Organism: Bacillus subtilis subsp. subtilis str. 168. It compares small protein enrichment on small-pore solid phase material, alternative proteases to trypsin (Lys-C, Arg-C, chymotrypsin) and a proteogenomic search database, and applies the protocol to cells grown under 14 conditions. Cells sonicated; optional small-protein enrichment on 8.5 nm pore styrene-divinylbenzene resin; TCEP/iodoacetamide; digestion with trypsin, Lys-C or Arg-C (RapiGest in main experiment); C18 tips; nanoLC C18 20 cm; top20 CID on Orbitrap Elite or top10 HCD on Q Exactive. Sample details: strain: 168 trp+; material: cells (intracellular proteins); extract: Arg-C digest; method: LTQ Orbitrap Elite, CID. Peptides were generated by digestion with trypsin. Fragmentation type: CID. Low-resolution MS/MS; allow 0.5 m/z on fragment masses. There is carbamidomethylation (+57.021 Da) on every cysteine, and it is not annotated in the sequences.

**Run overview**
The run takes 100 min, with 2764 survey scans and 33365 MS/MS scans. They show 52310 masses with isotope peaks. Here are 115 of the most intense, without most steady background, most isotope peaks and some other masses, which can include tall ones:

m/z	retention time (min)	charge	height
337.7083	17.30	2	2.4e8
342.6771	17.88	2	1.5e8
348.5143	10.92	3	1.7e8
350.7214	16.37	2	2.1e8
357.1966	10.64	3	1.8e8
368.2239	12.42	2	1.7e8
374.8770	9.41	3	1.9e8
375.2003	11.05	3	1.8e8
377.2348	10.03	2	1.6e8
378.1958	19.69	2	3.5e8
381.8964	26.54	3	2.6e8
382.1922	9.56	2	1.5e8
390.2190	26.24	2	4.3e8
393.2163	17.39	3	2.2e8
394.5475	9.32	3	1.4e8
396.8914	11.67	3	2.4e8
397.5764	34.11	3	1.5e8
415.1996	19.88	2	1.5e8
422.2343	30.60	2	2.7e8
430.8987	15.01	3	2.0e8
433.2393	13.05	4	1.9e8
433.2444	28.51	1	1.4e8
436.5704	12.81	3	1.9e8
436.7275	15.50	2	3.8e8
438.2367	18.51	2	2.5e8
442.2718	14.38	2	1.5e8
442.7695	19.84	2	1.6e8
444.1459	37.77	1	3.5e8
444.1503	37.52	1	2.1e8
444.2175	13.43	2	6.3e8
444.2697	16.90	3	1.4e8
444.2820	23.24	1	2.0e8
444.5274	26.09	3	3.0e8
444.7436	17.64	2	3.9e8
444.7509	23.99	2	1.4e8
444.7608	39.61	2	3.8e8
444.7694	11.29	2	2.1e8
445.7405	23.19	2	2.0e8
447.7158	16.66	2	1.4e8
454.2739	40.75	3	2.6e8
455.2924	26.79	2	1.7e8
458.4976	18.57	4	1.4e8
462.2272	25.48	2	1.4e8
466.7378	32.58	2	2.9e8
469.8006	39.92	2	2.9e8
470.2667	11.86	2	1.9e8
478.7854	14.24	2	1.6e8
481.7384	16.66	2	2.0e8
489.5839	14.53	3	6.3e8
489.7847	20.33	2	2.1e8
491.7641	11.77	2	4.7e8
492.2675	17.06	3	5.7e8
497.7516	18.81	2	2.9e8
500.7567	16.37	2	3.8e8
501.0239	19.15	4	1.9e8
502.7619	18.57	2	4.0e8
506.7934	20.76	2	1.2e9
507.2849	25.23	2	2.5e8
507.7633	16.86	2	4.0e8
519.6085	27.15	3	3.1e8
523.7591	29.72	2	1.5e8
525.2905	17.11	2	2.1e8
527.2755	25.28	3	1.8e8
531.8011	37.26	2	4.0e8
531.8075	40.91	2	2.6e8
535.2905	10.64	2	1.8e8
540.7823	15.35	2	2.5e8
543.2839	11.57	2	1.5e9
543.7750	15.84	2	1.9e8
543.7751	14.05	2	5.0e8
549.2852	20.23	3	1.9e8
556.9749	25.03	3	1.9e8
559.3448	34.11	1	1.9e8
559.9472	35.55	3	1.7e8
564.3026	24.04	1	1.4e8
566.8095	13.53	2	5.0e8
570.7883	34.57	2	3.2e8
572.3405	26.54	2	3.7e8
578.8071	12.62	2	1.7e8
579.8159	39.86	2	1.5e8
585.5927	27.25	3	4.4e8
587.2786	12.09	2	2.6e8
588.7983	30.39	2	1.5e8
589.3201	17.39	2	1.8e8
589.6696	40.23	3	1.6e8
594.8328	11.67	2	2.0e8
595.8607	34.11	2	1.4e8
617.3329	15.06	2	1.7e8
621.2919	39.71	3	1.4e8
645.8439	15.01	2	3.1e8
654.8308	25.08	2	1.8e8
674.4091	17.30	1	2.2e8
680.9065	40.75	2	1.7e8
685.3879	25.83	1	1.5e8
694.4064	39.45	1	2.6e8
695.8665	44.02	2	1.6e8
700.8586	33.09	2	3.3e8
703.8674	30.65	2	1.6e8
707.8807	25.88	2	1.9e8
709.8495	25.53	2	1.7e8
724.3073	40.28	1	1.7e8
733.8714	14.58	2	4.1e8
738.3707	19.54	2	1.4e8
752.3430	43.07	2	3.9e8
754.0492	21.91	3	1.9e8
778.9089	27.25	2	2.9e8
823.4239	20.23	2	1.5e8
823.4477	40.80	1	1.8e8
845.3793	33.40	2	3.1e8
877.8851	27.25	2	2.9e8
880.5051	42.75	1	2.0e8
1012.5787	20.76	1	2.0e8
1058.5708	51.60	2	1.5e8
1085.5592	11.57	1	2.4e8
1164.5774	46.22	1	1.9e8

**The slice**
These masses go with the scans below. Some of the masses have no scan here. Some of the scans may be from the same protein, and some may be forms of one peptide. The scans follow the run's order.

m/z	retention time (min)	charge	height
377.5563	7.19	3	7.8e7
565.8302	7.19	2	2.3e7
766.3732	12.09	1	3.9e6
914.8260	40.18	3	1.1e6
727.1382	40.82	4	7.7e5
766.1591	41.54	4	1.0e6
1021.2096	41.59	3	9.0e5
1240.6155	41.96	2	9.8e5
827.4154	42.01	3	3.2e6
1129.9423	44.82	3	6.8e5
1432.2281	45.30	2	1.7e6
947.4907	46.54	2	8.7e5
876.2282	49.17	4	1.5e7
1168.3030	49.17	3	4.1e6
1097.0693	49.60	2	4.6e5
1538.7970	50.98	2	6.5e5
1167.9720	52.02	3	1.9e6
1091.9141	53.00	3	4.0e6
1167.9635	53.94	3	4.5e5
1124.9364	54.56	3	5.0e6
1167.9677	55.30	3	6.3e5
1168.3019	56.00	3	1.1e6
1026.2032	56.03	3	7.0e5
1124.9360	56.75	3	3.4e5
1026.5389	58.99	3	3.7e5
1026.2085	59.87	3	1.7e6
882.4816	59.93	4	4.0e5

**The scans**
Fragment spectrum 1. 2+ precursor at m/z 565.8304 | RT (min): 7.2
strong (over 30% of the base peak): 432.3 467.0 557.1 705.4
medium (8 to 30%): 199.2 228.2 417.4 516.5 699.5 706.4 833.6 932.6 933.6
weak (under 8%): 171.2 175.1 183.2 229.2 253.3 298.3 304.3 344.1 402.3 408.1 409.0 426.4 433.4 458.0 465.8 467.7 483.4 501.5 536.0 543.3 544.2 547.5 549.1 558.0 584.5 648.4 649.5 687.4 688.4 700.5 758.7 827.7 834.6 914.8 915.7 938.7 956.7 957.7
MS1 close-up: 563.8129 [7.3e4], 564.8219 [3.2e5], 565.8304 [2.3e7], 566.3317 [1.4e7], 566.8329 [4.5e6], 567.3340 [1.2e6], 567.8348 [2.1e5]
Peaks accounted for: y1 +R 175.1, y2 +E 304.3, y3 +K 432.3, y4 +D 547.5, y5 +T 648.4, y6 +G 705.4, y7 +K 833.6, y7^2 417.4, y8 +V 932.6, y8^2 467.0, y9^2 +V 516.5, b2 +VV 199.2, b3 +V 298.3, b4 +K 426.4, b5 +G 483.4, b6 +T 584.5, b7 +D 699.5, b9 +KE 956.7, y6-18 687.4, y8-18^2 458.0, b9-18 938.7, a2 171.2, p-18^2 557.1, y3 isotope 433.4, y5 isotope 649.5, b7 isotope 700.5, y6 isotope 706.4, y7 isotope 834.6, y8 isotope 933.6, b9 isotope 957.7
Peptide: VVVKGTDKER (prob. 0.99)
From: Large ribosomal subunit protein uL6 (rplF, P46898)

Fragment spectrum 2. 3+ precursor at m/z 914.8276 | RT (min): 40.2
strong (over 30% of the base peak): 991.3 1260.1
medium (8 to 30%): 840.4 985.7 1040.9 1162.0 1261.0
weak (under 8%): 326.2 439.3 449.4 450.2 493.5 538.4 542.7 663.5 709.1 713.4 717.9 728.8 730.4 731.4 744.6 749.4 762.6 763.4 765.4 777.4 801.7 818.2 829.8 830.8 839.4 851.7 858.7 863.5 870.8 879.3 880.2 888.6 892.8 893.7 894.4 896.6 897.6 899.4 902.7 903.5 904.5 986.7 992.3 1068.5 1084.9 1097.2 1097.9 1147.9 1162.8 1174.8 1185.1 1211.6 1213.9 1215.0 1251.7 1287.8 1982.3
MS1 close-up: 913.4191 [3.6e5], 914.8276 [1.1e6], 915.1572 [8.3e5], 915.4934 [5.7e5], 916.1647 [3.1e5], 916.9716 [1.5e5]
Peaks accounted for: y7 801.7, y8 +S 888.6, y9 +P 985.7, y9^2 493.5, y10 +V 1084.9, y11 +E 1213.9, y13^2 +EI 728.8, y18^2 991.3, y19^2 +V 1040.9, y20^2 +I 1097.2, y21^2 +E 1162.0, y22^2 +V 1211.6, y23^2 +P 1260.1, y23^3 840.4, b6 663.5, b7 +V 762.6, b11 1174.8, b12 +I 1287.8, b13^2 +E 709.1, b14^2 +I 765.4, b7-18 744.6, b7 isotope 763.4, y9 isotope 986.7
Peptide: SHPVEIVPEEGIEIEVPSQTKVVVK (prob. 0.99)
From: Large ribosomal subunit protein uL6 (rplF, P46898)

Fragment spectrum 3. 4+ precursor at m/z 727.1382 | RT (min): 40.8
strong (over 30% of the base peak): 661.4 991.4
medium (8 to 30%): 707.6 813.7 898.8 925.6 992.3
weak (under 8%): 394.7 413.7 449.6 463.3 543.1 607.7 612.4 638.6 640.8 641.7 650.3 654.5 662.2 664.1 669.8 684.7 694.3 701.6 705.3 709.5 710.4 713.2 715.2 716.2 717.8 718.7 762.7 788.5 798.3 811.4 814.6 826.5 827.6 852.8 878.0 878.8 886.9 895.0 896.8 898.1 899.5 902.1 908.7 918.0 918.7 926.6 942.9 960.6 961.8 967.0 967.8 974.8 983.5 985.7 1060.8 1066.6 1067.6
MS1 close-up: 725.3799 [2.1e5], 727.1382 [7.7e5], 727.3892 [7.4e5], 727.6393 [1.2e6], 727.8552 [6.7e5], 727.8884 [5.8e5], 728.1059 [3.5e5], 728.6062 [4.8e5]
Relative to scan 2, the neutral mass is about 163.06 Da heavier. The peaks in common include that scan's y9 and y18^2. Moved by the same mass: that scan's b6 to 826.5 (b7 here), b7 to 925.6 (b8 here).
Peaks accounted for: y9 985.7, y15^2 813.7, y16^2 +E 878.0, y18^2 +PE 991.4, y18^3 661.4, b7 826.5, b8 +V 925.6, y10-18 1066.6, b7 isotope 827.6, b8 isotope 926.6
Peptide: YSHPVEIVPEEGIEIEVPSQTKVVVK (prob. 0.90)
From: Large ribosomal subunit protein uL6 (rplF, P46898)

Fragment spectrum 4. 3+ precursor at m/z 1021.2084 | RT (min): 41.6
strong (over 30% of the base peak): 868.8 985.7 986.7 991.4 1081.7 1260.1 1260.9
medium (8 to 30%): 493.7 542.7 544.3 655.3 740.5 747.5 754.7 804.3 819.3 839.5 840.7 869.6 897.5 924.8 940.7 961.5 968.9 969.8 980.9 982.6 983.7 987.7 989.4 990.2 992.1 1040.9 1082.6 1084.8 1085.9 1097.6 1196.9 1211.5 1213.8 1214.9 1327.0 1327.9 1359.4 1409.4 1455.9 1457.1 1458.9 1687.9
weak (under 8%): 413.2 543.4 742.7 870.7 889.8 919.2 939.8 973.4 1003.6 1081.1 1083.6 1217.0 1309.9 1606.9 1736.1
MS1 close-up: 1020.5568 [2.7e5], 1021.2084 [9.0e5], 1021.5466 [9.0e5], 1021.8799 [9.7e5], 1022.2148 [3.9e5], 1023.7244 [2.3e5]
Compared with scan 3, this peptide measures about 156.08 Da heavier. Shared peaks include scan 3's y9 and y18^2. Moved by the same mass: scan 3's b7 to 982.6 (b9 here), b8 to 1081.7 (b10 here).
Peaks accounted for: y9 985.7, y9^2 493.7, y10 +V 1084.8, y11 +E 1213.8, y12 +I 1327.0, y13 +E 1455.9, y18^2 991.4, y19^2 +V 1040.9, y22^2 +VEI 1211.5, y23^2 +P 1260.1, b5 544.3, b7 +PV 740.5, b9 +EI 982.6, b10 +V 1081.7, b14^2 747.5, b15 +I 1606.9, b15^2 804.3, b16 +E 1736.1, b16^2 868.8, b25^2 1359.4, b26^3 +V 939.8, y11-17 1196.9, b9 isotope 983.7, y9 isotope 986.7, b10 isotope 1082.6, y10 isotope 1085.9, y11 isotope 1214.9, y12 isotope 1327.9
Peptide: VGYSHPVEIVPEEGIEIEVPSQTKVVVK (prob. 0.99)
From: Large ribosomal subunit protein uL6 (rplF, P46898)

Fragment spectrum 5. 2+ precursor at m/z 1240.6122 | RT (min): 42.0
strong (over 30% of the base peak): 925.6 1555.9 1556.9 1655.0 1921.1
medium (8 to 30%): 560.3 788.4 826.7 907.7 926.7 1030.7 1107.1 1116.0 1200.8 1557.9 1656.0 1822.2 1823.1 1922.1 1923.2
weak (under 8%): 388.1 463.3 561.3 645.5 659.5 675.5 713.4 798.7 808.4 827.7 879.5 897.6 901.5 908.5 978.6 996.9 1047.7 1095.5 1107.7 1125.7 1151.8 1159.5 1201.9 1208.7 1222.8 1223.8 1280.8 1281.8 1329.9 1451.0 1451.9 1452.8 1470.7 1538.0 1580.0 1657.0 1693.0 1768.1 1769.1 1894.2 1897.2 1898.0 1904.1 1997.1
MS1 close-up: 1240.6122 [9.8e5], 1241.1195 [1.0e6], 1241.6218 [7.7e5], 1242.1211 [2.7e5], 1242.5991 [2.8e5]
Relative to scan 3, the neutral mass is about 425.31 Da lighter. Shared peaks include that scan's b7 and b8. Shifted by that mass: that scan's y9 to 560.3 (y5 here).
Peaks accounted for: y4 463.3, y5 +P 560.3, y6 +V 659.5, y7 +E 788.4, y8 +I 901.5, y9 +E 1030.7, y11 +GI 1200.8, y12 +E 1329.9, y14 +PE 1555.9, y15 +V 1655.0, y16 +I 1768.1, y20^2 1116.0, b6 713.4, b7 +I 826.7, b8 +V 925.6, b10 +PE 1151.8, b11 +E 1280.8, b14 +GIE 1580.0, b15 +I 1693.0, b17 +EV 1921.1, y10-18 1125.7, y14-18 1538.0, b7-18 808.4, b8-18 907.7, b17-17 1904.1, a7 798.7, a8 897.6, y5 isotope 561.3, b7 isotope 827.7, b8-18 isotope 908.5, b8 isotope 926.7, y11 isotope 1201.9, b11 isotope 1281.8, y14 isotope 1556.9, y15 isotope 1656.0, y16 isotope 1769.1, b17 isotope 1922.1
Peptide: YSHPVEIVPEEGIEIEVPSQTK (prob. 0.99)
From: Large ribosomal subunit protein uL6 (rplF, P46898)

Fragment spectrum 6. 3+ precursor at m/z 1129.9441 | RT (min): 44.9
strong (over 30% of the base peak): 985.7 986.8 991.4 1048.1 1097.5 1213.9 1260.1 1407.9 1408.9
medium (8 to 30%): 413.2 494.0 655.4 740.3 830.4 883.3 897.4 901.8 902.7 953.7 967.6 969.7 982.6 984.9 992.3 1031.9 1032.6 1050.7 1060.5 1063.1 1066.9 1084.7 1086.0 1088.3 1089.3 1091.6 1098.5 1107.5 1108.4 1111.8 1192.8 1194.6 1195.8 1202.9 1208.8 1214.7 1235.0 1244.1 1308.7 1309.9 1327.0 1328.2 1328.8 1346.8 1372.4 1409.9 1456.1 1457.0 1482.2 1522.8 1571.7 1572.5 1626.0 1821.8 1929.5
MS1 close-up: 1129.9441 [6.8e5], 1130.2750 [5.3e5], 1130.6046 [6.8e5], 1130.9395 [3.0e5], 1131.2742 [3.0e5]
Against scan 4, the neutral mass is about 326.21 Da heavier. Shared peaks include that scan's y9, y10, y11, y12, y13, y18^2 and y23^2. Moved by the same mass: scan 4's b9 to 1308.7 (b12 here), b10 to 1407.9 (b13 here).
Peaks accounted for: y9 985.7, y10 +V 1084.7, y11 +E 1213.9, y12 +I 1327.0, y13 +E 1456.1, y15 +GI 1626.0, y18^2 +PEE 991.4, y20^2 +IV 1097.5, y23^2 +PVE 1260.1, y24^2 +H 1328.2, y27^2 +GYS 1482.2, b12 1308.7, b13 +V 1407.9, y12-17 1309.9, b17-18^2 901.8, b19^2 or y19-18^2 1031.9, b20^2 or y20-18^2 1088.3, b11 or y11-18 1195.8, y9 isotope 986.8, y11 isotope 1214.7
Peptide: VLNVGYSHPVEIVPEEGIEIEVPSQTKVVVK (prob. 0.99)
From: Large ribosomal subunit protein uL6 (rplF, P46898)

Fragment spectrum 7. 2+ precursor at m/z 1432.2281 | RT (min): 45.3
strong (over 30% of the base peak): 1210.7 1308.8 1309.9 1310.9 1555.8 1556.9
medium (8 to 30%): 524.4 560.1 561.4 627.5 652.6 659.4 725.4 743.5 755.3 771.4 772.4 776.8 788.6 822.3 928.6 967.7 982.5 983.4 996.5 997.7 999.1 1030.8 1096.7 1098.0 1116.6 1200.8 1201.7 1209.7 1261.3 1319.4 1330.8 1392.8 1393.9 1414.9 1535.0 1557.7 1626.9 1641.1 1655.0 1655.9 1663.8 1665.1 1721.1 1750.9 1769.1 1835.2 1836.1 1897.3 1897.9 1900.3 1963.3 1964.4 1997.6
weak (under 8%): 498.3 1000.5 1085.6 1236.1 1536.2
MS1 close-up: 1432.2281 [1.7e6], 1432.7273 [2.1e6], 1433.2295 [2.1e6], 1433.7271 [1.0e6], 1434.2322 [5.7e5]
Compared with scan 5, the neutral mass is about 383.23 Da heavier. The peaks in common include that scan's y6, y7, y9, y11, y14 and y15. Shifted by that mass: that scan's b6 to 1096.7 (b10 here), b7 to 1209.7 (b11 here), b8 to 1308.8 (b12 here), b10 to 1535.0 (b14 here), b11 to 1663.8 (b15 here).
Peaks accounted for: y6 659.4, y7 +E 788.6, y9 +EI 1030.8, y11 +GI 1200.8, y14 +PEE 1555.8, y15 +V 1655.0, y17 +EI 1897.3, b7 771.4, b9 +PV 967.7, b10 +E 1096.7, b11 +I 1209.7, b12 +V 1308.8, b14 +PE 1535.0, b15 +E 1663.8, b16 +G 1721.1, b18 +IE 1963.3, y24-18^2 1309.9, a7 743.5, b7 isotope 772.4, y14 isotope 1556.9, y15 isotope 1655.9, b18 isotope 1964.4
Peptide: LNVGYSHPVEIVPEEGIEIEVPSQTK (prob. 0.99)
From: Large ribosomal subunit protein uL6 (rplF, P46898)

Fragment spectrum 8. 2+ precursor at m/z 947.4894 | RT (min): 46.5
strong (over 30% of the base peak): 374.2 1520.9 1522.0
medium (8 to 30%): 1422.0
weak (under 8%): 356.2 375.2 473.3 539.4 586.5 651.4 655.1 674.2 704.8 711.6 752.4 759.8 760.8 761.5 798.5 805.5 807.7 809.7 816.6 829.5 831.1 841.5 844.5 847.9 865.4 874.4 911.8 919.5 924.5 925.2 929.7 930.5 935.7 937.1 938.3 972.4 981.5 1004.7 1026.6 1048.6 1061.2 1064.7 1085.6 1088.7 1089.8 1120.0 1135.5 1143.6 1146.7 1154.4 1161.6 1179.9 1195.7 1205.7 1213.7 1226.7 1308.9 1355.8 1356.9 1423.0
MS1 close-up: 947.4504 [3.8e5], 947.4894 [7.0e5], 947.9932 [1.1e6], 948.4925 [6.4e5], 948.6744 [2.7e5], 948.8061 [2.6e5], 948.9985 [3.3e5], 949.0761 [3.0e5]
Peaks accounted for: y3 +PEE 374.2, y4 +V 473.3, y5 +I 586.5, y9 1048.6, y12 +GYS 1355.8, b5 539.4, b11 1179.9, b12 +E 1308.9, b13 +I 1422.0, b14 +V 1520.9, b8-17 829.5, y3 isotope 375.2, y12 isotope 1356.9, b13 isotope 1423.0, b14 isotope 1522.0
Peptide: LVLNVGYSHPVEIVPEE (prob. 0.99)
From: Large ribosomal subunit protein uL6 (rplF, P46898)

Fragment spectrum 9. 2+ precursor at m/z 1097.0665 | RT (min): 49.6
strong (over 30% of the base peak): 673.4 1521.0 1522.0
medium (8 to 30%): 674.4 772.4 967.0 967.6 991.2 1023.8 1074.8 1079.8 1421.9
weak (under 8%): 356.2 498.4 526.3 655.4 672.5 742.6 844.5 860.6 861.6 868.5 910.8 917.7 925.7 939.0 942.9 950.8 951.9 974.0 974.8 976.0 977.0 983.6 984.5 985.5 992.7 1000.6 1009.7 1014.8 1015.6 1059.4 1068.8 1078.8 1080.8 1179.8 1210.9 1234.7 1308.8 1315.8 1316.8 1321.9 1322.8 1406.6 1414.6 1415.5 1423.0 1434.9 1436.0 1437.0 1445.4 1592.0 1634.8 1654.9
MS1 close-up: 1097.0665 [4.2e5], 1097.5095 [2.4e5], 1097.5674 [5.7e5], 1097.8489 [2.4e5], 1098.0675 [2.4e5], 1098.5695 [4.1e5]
Compared with scan 8, the neutral mass is about 299.15 Da heavier. Shared peaks include scan 8's b11, b12, b13 and b14. Moved by the same mass: that scan's y3 to 673.4 (y6 here), y4 to 772.4 (y7 here), y12 to 1654.9 (y15 here).
Peaks accounted for: y6 673.4, y7 +V 772.4, y13 1434.9, y15 +GY 1654.9, y18^2 +LNV 991.2, b9 983.6, b11 +PV 1179.8, b12 +E 1308.8, b13 +I 1421.9, b14 +V 1521.0, b18^2 967.0, b19^2 +I 1023.8, y6-18 655.4, b7-17 742.6, y6 isotope 674.4, b13 isotope 1423.0, y13 isotope 1436.0, b14 isotope 1522.0
Peptide: LVLNVGYSHPVEIVPEEGIE (prob. 0.99)
From: Large ribosomal subunit protein uL6 (rplF, P46898)

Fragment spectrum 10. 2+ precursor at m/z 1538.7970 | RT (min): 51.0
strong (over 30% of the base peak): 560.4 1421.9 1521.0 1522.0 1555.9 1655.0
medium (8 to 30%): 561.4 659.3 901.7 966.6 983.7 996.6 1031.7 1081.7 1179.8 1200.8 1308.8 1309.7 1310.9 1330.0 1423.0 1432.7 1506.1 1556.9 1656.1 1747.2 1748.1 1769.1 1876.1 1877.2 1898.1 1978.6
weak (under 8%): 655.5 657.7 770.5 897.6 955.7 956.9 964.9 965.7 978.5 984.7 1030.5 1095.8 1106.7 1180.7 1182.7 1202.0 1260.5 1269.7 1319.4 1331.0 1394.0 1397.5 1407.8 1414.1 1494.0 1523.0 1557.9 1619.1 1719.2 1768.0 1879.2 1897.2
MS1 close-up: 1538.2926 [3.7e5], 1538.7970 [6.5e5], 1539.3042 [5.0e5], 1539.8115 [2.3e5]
Peaks accounted for: none made
Peptide: no confident match

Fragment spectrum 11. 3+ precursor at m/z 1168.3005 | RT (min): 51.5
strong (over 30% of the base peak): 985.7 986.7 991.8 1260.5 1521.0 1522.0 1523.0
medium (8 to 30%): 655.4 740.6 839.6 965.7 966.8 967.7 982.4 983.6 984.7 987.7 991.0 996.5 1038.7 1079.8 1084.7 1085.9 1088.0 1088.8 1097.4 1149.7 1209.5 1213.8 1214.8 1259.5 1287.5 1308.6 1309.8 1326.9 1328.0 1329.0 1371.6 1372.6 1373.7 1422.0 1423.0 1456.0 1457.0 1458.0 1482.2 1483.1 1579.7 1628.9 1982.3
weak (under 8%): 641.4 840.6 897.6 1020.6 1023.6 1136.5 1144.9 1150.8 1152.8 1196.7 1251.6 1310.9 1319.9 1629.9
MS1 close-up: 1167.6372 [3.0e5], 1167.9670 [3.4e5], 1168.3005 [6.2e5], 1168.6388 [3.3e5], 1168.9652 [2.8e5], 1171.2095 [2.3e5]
Peaks accounted for: y9 986.7, y11 +EV 1214.8, y12 +I 1328.0, y13 +E 1457.0, y18 1982.3, y18^2 991.8, y23^2 1260.5, y24^2 +H 1329.0, b13 1422.0, b14 +V 1521.0, b19^2 1023.6, b21^2 +EI 1144.9, b22^2 +E 1209.5, b28^3 1020.6, b29^2 +V 1579.7, b30^2 +V 1628.9, y11-18 1196.7, y23-18^2 1251.6, y24-18^2 1319.9, b9-18 965.7, y9 isotope 987.7, b13 isotope 1423.0, y13 isotope 1458.0, b14 isotope 1522.0
Peptide: LVLNVGYSHPVEIVPEEGIEIEVPSQ[Deamidated]TKVVVK at M+1 (prob. 0.70); alternatively LVLN[Deamidated]VGYSHPVEIVPEEGIEIEVPSQTKVVVK at M+1 (prob. 0.15); alternatively anything else (prob. 0.15)
From: Large ribosomal subunit protein uL6 (rplF, P46898)

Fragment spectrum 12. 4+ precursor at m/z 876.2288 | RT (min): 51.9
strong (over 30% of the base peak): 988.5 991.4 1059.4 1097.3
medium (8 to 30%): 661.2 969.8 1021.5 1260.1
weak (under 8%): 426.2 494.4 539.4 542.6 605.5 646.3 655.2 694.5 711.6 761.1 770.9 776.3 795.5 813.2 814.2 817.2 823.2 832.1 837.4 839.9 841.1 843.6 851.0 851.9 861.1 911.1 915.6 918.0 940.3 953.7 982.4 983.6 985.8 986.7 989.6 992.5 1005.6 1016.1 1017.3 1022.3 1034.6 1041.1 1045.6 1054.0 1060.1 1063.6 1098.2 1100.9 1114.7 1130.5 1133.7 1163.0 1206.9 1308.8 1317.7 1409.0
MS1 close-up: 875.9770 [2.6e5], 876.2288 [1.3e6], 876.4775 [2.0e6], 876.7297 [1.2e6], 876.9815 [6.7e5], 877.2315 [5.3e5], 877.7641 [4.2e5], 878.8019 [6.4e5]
Peaks accounted for: y9 985.8, y18^2 991.4, y18^3 661.2, y23^2 1260.1, y27^3 988.5, y28^3 +V 1021.5, y29^3 +N 1059.4, b5 539.4, b9 983.6, y20^2 or y30^3 1097.3, y9 isotope 986.7
Peptide: LVLNVGYSHPVEIVPEEGIEIEVPSQTKVVVK at M+1 (prob. 0.50); alternatively LVLNVGYSHPVEIVPEEGIEIEVPSQ[Deamidated]TKVVVK (prob. 0.25); alternatively anything else (prob. 0.25)
A deamidated peptide is hard to tell from a heavier isotope of the unmodified one.
From: Large ribosomal subunit protein uL6 (rplF, P46898), if the peptide is right

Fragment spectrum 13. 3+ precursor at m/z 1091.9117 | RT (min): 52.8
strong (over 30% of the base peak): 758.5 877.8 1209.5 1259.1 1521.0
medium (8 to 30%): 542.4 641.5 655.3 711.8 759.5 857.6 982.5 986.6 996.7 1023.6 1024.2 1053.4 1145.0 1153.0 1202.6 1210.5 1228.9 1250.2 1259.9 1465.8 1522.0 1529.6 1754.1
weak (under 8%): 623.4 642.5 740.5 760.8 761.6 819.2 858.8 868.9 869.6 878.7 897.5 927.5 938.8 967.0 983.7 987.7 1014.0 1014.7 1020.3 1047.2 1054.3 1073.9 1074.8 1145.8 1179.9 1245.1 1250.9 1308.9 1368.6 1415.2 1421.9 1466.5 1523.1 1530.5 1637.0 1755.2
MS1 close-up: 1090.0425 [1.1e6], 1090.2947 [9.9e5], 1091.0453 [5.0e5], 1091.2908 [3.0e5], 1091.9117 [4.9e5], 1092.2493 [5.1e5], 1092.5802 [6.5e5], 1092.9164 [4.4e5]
Against scan 9, this peptide measures about 1080.59 Da heavier. Recurring here: scan 9's b11, b13, b18^2 and b19^2. Shifted by that mass: scan 9's y6 to 1754.1 (y16 here).
Peaks accounted for: y7 758.5, y8 +V 857.6, y9 +E 986.6, y11 +EI 1228.9, y16 1754.1, y16^2 877.8, b11 1179.9, b12^2 +E 655.3, b13 +I 1421.9, b13^2 711.8, b17^2 938.8, b18^2 +G 967.0, b19^2 +I 1023.6, b21^2 +EI 1145.0, b22^2 +E 1209.5, b23^2 +V 1259.1, b28^2 1529.6, y7-18 740.5, b27^2 or y27-18^2 1465.8, b14 or b28-17^2 1521.0, y8 isotope 858.8, y9 isotope 987.7, y16 isotope 1755.2
Peptide: LVLNVGYSHPVEIVPEEGIEIEVPSQTKVV (prob. 0.99)
From: Large ribosomal subunit protein uL6 (rplF, P46898)

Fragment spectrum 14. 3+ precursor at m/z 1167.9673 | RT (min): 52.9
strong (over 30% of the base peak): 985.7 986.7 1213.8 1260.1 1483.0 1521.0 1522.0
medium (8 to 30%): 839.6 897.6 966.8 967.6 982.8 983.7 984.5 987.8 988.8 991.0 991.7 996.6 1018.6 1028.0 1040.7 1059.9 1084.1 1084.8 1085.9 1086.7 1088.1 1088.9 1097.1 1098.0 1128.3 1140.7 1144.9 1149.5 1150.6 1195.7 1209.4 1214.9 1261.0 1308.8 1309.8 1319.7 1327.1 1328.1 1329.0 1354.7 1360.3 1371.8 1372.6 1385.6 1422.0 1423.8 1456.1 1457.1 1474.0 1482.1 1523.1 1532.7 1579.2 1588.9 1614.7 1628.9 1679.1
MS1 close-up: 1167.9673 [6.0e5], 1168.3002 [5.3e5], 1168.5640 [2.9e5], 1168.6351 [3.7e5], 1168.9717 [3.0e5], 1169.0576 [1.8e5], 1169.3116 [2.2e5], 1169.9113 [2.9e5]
Peaks accounted for: y9 985.7, y10 +V 1084.8, y11 +E 1213.8, y13 +EI 1456.1, y19^2 1040.7, y23^2 1260.1, y25^2 +SH 1371.8, y27^2 +GY 1482.1, b12 1308.8, b13 +I 1422.0, b14 +V 1521.0, b21^2 1144.9, b22^2 +E 1209.4, y9 isotope 986.7, y10 isotope 1085.9, y11 isotope 1214.9, b14 isotope 1522.0
Peptide: LVLNVGYSHPVEIVPEEGIEIEVPSQTKVVVK at M+1 (prob. 0.50); alternatively LVLN[Deamidated]VGYSHPVEIVPEEGIEIEVPSQTKVVVK (prob. 0.30); alternatively anything else (prob. 0.20)
From: Large ribosomal subunit protein uL6 (rplF, P46898), if the peptide is right

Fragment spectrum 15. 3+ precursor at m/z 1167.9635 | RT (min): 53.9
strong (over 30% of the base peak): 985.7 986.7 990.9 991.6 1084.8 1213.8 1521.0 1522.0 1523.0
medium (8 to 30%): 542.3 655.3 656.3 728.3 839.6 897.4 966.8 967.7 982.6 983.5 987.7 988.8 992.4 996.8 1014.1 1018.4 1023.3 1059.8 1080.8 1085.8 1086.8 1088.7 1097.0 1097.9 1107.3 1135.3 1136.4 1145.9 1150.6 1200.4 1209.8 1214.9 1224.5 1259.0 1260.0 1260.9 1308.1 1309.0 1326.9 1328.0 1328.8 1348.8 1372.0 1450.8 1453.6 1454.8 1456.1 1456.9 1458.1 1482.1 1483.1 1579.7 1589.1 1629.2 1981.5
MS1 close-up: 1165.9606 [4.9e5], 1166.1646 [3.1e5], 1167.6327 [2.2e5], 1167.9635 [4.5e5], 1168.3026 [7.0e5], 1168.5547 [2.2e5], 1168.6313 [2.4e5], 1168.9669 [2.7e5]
Peaks accounted for: y9 985.7, y10 +V 1084.8, y11 +E 1213.8, y12 +I 1326.9, y13 +E 1456.1, y18^2 990.9, y23^2 1260.0, y25^2 +SH 1372.0, y26^2 +Y 1453.6, y27^2 +G 1482.1, y29^2 +N[Deamidated]V 1589.1, y29^3 1059.8, b22^2 1209.8, b24^2 +VP 1308.1, b29^2 1579.7, b30^2 +V 1629.2, b9-18 966.8, b21-18^2 1136.4, b28-18^2 1521.0, y9 isotope 986.7, y10 isotope 1085.8, y11 isotope 1214.9, y13 isotope 1456.9
Peptide: LVLN[Deamidated]VGYSHPVEIVPEEGIEIEVPSQTKVVVK (prob. 0.20); alternatively LVLNVGYSHPVEIVPEEGIEIEVPSQTKVVVK at M+1 (prob. 0.15); alternatively LVLNVGYSHPVEIVPEEGIEIEVPSQ[Deamidated]TKVVVK (prob. 0.05); alternatively anything else (prob. 0.60)
From: Large ribosomal subunit protein uL6 (rplF, P46898), if the peptide is right

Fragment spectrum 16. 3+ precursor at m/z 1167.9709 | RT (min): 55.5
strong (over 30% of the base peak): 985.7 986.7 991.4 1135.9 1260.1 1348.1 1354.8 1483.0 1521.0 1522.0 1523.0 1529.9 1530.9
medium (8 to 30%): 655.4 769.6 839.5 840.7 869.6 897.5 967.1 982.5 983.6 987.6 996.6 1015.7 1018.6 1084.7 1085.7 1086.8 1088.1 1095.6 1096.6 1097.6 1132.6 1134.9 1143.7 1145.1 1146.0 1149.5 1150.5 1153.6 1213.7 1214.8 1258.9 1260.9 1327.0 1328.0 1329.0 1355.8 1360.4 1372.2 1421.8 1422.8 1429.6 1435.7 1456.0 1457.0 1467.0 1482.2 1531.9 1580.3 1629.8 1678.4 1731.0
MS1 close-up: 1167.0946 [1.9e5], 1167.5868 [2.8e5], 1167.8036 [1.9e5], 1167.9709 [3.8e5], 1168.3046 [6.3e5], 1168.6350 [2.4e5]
Against scan 6, this peptide measures about 114.08 Da heavier. The peaks in common include scan 6's y18^2 and y23^2. Moved by the same mass: scan 6's y11 to 1328.0 (y12 here).
Peaks accounted for: y12 1328.0, y18^2 991.4, y23^2 1260.1, y24^2 +H 1329.0, b9 983.6, b13 1421.8, b14 +V 1521.0, b18^2 967.1, b20^2 +IE 1088.1, b21^2 +I 1145.1, b23^2 +EV 1258.9, b28^2 1529.9, b31^2 +VVV 1678.4, b21-18^2 1135.9, y30^3 or y20^2 1097.6, b14 isotope 1522.0
Peptide: LVLNVGYSHPVEIVPEEGIEIEVPSQ[Deamidated]TKVVVK (prob. 0.65); alternatively anything else (prob. 0.35)
From: Large ribosomal subunit protein uL6 (rplF, P46898), if the peptide is right

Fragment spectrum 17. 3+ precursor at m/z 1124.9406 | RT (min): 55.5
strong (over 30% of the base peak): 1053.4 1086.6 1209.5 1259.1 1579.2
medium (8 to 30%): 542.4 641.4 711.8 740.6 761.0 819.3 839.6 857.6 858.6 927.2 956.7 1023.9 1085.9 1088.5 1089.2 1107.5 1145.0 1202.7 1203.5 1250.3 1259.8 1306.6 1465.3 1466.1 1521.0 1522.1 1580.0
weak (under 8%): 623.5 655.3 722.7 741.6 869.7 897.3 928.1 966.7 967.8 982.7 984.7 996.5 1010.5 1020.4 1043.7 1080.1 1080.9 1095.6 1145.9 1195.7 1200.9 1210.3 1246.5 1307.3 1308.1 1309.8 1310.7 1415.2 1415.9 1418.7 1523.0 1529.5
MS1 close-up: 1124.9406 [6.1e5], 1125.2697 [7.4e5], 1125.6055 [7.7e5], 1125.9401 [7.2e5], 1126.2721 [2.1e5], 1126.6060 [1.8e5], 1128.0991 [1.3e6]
Against scan 13, the neutral mass is about 99.09 Da heavier. The peaks in common include scan 13's b13^2, b19^2, b21^2, b22^2, b23^2 and b28^2. Shifted by that mass, divided by the ion's charge: scan 13's b13 to 1521.0 (b14 here), y7 to 857.6 (y8 here), y8 to 956.7 (y9 here), y9 to 1085.9 (y10 here), y16^2 to 927.2 (y17^2 here).
Peaks accounted for: y8 857.6, y9 +V 956.7, y10 +E 1085.9, y17^2 927.2, y22^2 1195.7, b13^2 711.8, b14 +V 1521.0, b14^2 761.0, b19^2 1023.9, b20^2 +E 1088.5, b21^2 +I 1145.0, b22^2 +E 1209.5, b23^2 +V 1259.1, b24^2 +P 1307.3, b27^2 +SQT 1465.3, b28^2 +K 1529.5, b29^2 +V 1579.2, y8-18 839.6, y16-18^2 869.7, y8 isotope 858.6, b14 isotope 1522.1
Peptide: LVLNVGYSHPVEIVPEEGIEIEVPSQTKVVV (prob. 0.99)
From: Large ribosomal subunit protein uL6 (rplF, P46898)

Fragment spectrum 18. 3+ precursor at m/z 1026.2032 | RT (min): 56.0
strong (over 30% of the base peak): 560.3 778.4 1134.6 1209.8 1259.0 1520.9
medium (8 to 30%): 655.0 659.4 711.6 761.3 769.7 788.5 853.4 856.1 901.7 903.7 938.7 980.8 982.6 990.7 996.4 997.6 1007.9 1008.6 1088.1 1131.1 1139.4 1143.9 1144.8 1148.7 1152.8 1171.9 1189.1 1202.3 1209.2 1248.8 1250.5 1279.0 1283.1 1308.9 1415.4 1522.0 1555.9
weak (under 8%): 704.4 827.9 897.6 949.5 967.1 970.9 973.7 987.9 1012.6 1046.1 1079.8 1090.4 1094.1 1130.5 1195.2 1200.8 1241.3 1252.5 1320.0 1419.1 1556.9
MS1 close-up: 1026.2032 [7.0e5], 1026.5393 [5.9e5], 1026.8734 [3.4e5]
Peaks accounted for: y5 560.3, y6 +V 659.4, y7 +E 788.5, y14 1555.9, y14^2 778.4, y15^2 +V 827.9, b12 1308.9, b12^2 655.0, b13^2 +I 711.6, b14 +V 1520.9, b14^2 761.3, b17^2 +PEE 938.7, b18^2 +G 967.1, b20^2 +IE 1088.1, b21^2 +I 1144.8, b22^2 +E 1209.2, b23^2 +V 1259.0, y9-18 1012.6, y14-18^2 769.7, b14 isotope 1522.0, y14 isotope 1556.9
Peptide: LVLNVGYSHPVEIVPEEGIEIEVPSQTK at M+1 (prob. 0.85); alternatively anything else (prob. 0.15)
From: Large ribosomal subunit protein uL6 (rplF, P46898)

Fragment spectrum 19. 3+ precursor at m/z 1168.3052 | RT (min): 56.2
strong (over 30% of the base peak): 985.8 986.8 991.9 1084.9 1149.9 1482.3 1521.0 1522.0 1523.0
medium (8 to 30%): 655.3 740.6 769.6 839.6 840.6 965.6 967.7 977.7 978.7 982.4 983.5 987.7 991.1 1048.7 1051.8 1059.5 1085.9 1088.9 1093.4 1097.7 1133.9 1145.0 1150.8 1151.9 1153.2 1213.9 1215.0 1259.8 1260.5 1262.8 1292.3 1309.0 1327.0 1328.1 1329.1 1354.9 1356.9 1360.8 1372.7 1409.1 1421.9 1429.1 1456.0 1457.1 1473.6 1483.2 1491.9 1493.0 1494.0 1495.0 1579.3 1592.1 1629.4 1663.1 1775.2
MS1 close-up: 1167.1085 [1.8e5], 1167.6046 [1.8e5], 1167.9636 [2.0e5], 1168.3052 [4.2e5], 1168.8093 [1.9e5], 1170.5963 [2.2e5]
Peaks accounted for: y12 1328.1, y13 +E 1457.1, y18^2 991.9, y23^2 1260.5, y25^2 +SH 1372.7, y27^2 +GY 1482.3, b12 1309.0, b12^2 655.3, b13 +I 1421.9, b14 +V 1521.0, b21^2 1145.0, b30^2 1629.4, a14 1493.0, y20^2 or y30^3 1097.7, b14 isotope 1522.0
Peptide: LVLNVGYSHPVEIVPEEGIEIEVPSQ[Deamidated]TKVVVK at M+1 (prob. 0.80); alternatively anything else (prob. 0.20)
From: Large ribosomal subunit protein uL6 (rplF, P46898), if the peptide is right

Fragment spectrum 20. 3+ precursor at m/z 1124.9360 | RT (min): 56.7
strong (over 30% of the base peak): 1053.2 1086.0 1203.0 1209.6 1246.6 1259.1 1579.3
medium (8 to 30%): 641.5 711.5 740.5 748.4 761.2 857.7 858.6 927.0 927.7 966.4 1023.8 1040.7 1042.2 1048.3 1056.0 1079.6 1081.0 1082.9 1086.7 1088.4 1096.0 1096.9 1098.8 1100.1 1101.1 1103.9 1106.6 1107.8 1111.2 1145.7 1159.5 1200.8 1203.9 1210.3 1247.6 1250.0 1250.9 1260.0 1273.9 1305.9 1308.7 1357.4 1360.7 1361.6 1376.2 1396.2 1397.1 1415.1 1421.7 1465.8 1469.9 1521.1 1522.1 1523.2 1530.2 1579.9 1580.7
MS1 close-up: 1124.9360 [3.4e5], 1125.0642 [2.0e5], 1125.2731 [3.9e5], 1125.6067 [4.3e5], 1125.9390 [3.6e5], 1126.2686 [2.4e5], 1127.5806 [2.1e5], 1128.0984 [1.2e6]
Same precursor as scan 17. Recurring here: that scan's b19^2, b20^2, b22^2, b23^2, b27^2, b29^2, y8 and y10.
Peaks accounted for: y8 857.7, y10 +EV 1086.0, b10 1081.0, b14 1521.1, b14^2 761.2, b19^2 1023.8, b20^2 +E 1088.4, b22^2 +IE 1209.6, b23^2 +V 1259.1, b26^2 +PSQ 1415.1, b27^2 +T 1465.8, b29^2 +KV 1579.3, b29^3 1053.2, y8 isotope 858.6, b14 isotope 1522.1
Peptide: LVLNVGYSHPVEIVPEEGIEIEVPSQTKVVV (prob. 0.65); alternatively anything else (prob. 0.35)
From: Large ribosomal subunit protein uL6 (rplF, P46898), if the peptide is right

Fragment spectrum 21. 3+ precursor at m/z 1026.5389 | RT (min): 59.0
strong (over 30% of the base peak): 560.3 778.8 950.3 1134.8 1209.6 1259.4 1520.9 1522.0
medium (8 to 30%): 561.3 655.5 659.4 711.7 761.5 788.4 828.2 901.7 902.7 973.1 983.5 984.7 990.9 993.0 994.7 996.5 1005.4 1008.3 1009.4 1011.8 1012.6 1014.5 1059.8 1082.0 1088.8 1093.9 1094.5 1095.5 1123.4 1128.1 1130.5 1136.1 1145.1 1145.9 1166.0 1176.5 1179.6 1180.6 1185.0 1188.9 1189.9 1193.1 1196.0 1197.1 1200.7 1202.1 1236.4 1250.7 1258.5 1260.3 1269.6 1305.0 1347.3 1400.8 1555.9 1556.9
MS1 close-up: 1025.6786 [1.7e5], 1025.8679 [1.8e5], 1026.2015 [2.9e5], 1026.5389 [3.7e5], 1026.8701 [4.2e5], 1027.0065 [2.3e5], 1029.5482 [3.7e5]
Peaks accounted for: y5 560.3, y6 +V 659.4, y7 +E 788.4, y8 +I 901.7, y11 +GIE 1200.7, y14 +PEE 1555.9, y14^2 778.8, y15^2 +V 828.2, y23^2 1269.6, b11 1180.6, b12^2 +E 655.5, b14 +IV 1522.0, b14^2 761.5, b20^2 1088.8, b21^2 +I 1145.1, b22^2 +E 1209.6, b23^2 +V 1259.4, y9-18 1012.6, y5 isotope 561.3, y8 isotope 902.7, y14 isotope 1556.9
Peptide: LVLN[Deamidated]VGYSHPVEIVPEEGIEIEVPSQTK at M+1 (prob. 0.90)
From: Large ribosomal subunit protein uL6 (rplF, P46898)

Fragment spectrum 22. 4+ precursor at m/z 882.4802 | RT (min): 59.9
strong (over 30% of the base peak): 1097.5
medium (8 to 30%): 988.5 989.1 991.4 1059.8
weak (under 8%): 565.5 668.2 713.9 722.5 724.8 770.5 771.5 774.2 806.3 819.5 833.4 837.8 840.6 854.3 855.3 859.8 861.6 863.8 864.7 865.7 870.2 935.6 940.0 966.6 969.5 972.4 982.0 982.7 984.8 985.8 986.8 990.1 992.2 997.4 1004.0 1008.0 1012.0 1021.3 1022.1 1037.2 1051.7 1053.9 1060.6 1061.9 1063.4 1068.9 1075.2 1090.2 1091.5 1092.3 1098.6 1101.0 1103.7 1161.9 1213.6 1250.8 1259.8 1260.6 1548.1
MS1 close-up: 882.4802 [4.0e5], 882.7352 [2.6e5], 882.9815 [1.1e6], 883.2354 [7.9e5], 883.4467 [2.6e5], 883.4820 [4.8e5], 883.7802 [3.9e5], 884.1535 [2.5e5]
Peaks accounted for: y20^2 1097.5, y21^2 +E 1161.9, y23^2 +PV 1259.8, y27^3 988.5, b5 565.5, b20^2 1101.0, y18^2 or b9-18 991.4
Peptide: [Delta:H(2)C(2)]-LVLNVGYSHPVEIVPEEGIEIEVPSQTKVVVK (prob. 0.30); alternatively anything else (prob. 0.70)
From: Large ribosomal subunit protein uL6 (rplF, P46898), if the peptide is right

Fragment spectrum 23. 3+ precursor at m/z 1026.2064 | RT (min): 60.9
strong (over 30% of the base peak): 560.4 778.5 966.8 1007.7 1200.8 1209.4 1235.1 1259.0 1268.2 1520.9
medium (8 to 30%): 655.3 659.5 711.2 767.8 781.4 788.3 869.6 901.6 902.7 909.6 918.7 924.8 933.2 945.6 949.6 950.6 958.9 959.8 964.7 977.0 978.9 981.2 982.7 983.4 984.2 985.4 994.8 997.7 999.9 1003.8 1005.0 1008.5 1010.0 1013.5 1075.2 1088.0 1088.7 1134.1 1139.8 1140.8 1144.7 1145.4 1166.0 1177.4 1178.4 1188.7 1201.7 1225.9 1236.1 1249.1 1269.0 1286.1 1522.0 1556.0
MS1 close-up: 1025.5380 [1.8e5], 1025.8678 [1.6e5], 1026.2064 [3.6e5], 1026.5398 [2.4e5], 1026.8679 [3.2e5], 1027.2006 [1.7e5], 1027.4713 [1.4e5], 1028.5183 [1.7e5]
Peaks accounted for: y5 560.4, y6 +V 659.5, y7 +E 788.3, y8 +I 901.6, y11 +GIE 1200.8, y14 +PEE 1556.0, y14^2 778.5, b9 983.4, b14 1520.9, b18^2 966.8, b21^2 +IEI 1144.7, b22^2 +E 1209.4, b23^2 +V 1259.0, y9-17 1013.5, y8 isotope 902.7, b9 isotope 984.2, y11 isotope 1201.7, b14 isotope 1522.0
Peptide: LVLNVGYSHPVEIVPEEGIEIEVPSQTK at M+1 (prob. 0.85); alternatively anything else (prob. 0.15)
From: Large ribosomal subunit protein uL6 (rplF, P46898)

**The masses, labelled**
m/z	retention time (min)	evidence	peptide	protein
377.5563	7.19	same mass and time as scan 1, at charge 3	VVVKGTDKER	rplF
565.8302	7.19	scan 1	VVVKGTDKER	rplF
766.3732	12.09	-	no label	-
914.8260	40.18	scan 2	SHPVEIVPEEGIEIEVPSQTKVVVK	rplF
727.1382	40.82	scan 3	YSHPVEIVPEEGIEIEVPSQTKVVVK	rplF
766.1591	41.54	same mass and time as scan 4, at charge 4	VGYSHPVEIVPEEGIEIEVPSQTKVVVK	rplF
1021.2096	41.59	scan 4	VGYSHPVEIVPEEGIEIEVPSQTKVVVK	rplF
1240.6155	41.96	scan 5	YSHPVEIVPEEGIEIEVPSQTK	rplF
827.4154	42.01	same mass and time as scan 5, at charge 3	YSHPVEIVPEEGIEIEVPSQTK	rplF
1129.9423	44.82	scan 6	VLNVGYSHPVEIVPEEGIEIEVPSQTKVVVK	rplF
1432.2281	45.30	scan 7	LNVGYSHPVEIVPEEGIEIEVPSQTK	rplF
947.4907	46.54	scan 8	LVLNVGYSHPVEIVPEE	rplF
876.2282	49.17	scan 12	LVLNVGYSHPVEIVPEEGIEIEVPSQTKVVVK at M+1 (only a guess)	rplF, if the peptide is right
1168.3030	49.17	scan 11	LVLNVGYSHPVEIVPEEGIEIEVPSQ[Deamidated]TKVVVK at M+1 (uncertain)	rplF
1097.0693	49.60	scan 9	LVLNVGYSHPVEIVPEEGIE	rplF
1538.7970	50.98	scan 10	no label	-
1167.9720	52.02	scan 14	LVLNVGYSHPVEIVPEEGIEIEVPSQTKVVVK at M+1 (only a guess)	rplF, if the peptide is right
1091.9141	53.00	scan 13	LVLNVGYSHPVEIVPEEGIEIEVPSQTKVV	rplF
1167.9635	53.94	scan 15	LVLN[Deamidated]VGYSHPVEIVPEEGIEIEVPSQTKVVVK (only a guess)	rplF, if the peptide is right
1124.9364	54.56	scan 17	LVLNVGYSHPVEIVPEEGIEIEVPSQTKVVV	rplF
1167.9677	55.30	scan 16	LVLNVGYSHPVEIVPEEGIEIEVPSQ[Deamidated]TKVVVK (uncertain)	rplF, if the peptide is right
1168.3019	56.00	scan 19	LVLNVGYSHPVEIVPEEGIEIEVPSQ[Deamidated]TKVVVK at M+1 (uncertain)	rplF, if the peptide is right
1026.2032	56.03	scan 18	LVLNVGYSHPVEIVPEEGIEIEVPSQTK at M+1	rplF
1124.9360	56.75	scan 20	LVLNVGYSHPVEIVPEEGIEIEVPSQTKVVV (uncertain)	rplF, if the peptide is right
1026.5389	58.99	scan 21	LVLN[Deamidated]VGYSHPVEIVPEEGIEIEVPSQTK at M+1	rplF
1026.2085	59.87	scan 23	LVLNVGYSHPVEIVPEEGIEIEVPSQTK at M+1	rplF
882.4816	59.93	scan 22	[Delta:H(2)C(2)]-LVLNVGYSHPVEIVPEEGIEIEVPSQTKVVVK (only a guess)	rplF, if the peptide is right

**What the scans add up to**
- Scans 1, 2, 3, 4, 5, 6, 7, 8, 9, 11, 13, 17, 18, 21 and 23: 13 peptides of Large ribosomal subunit protein uL6 (rplF, P46898). These scans cover residues 104-141 of its 179 residues. Scans 12, 14, 15, 16, 19, 20 and 22 may belong here too.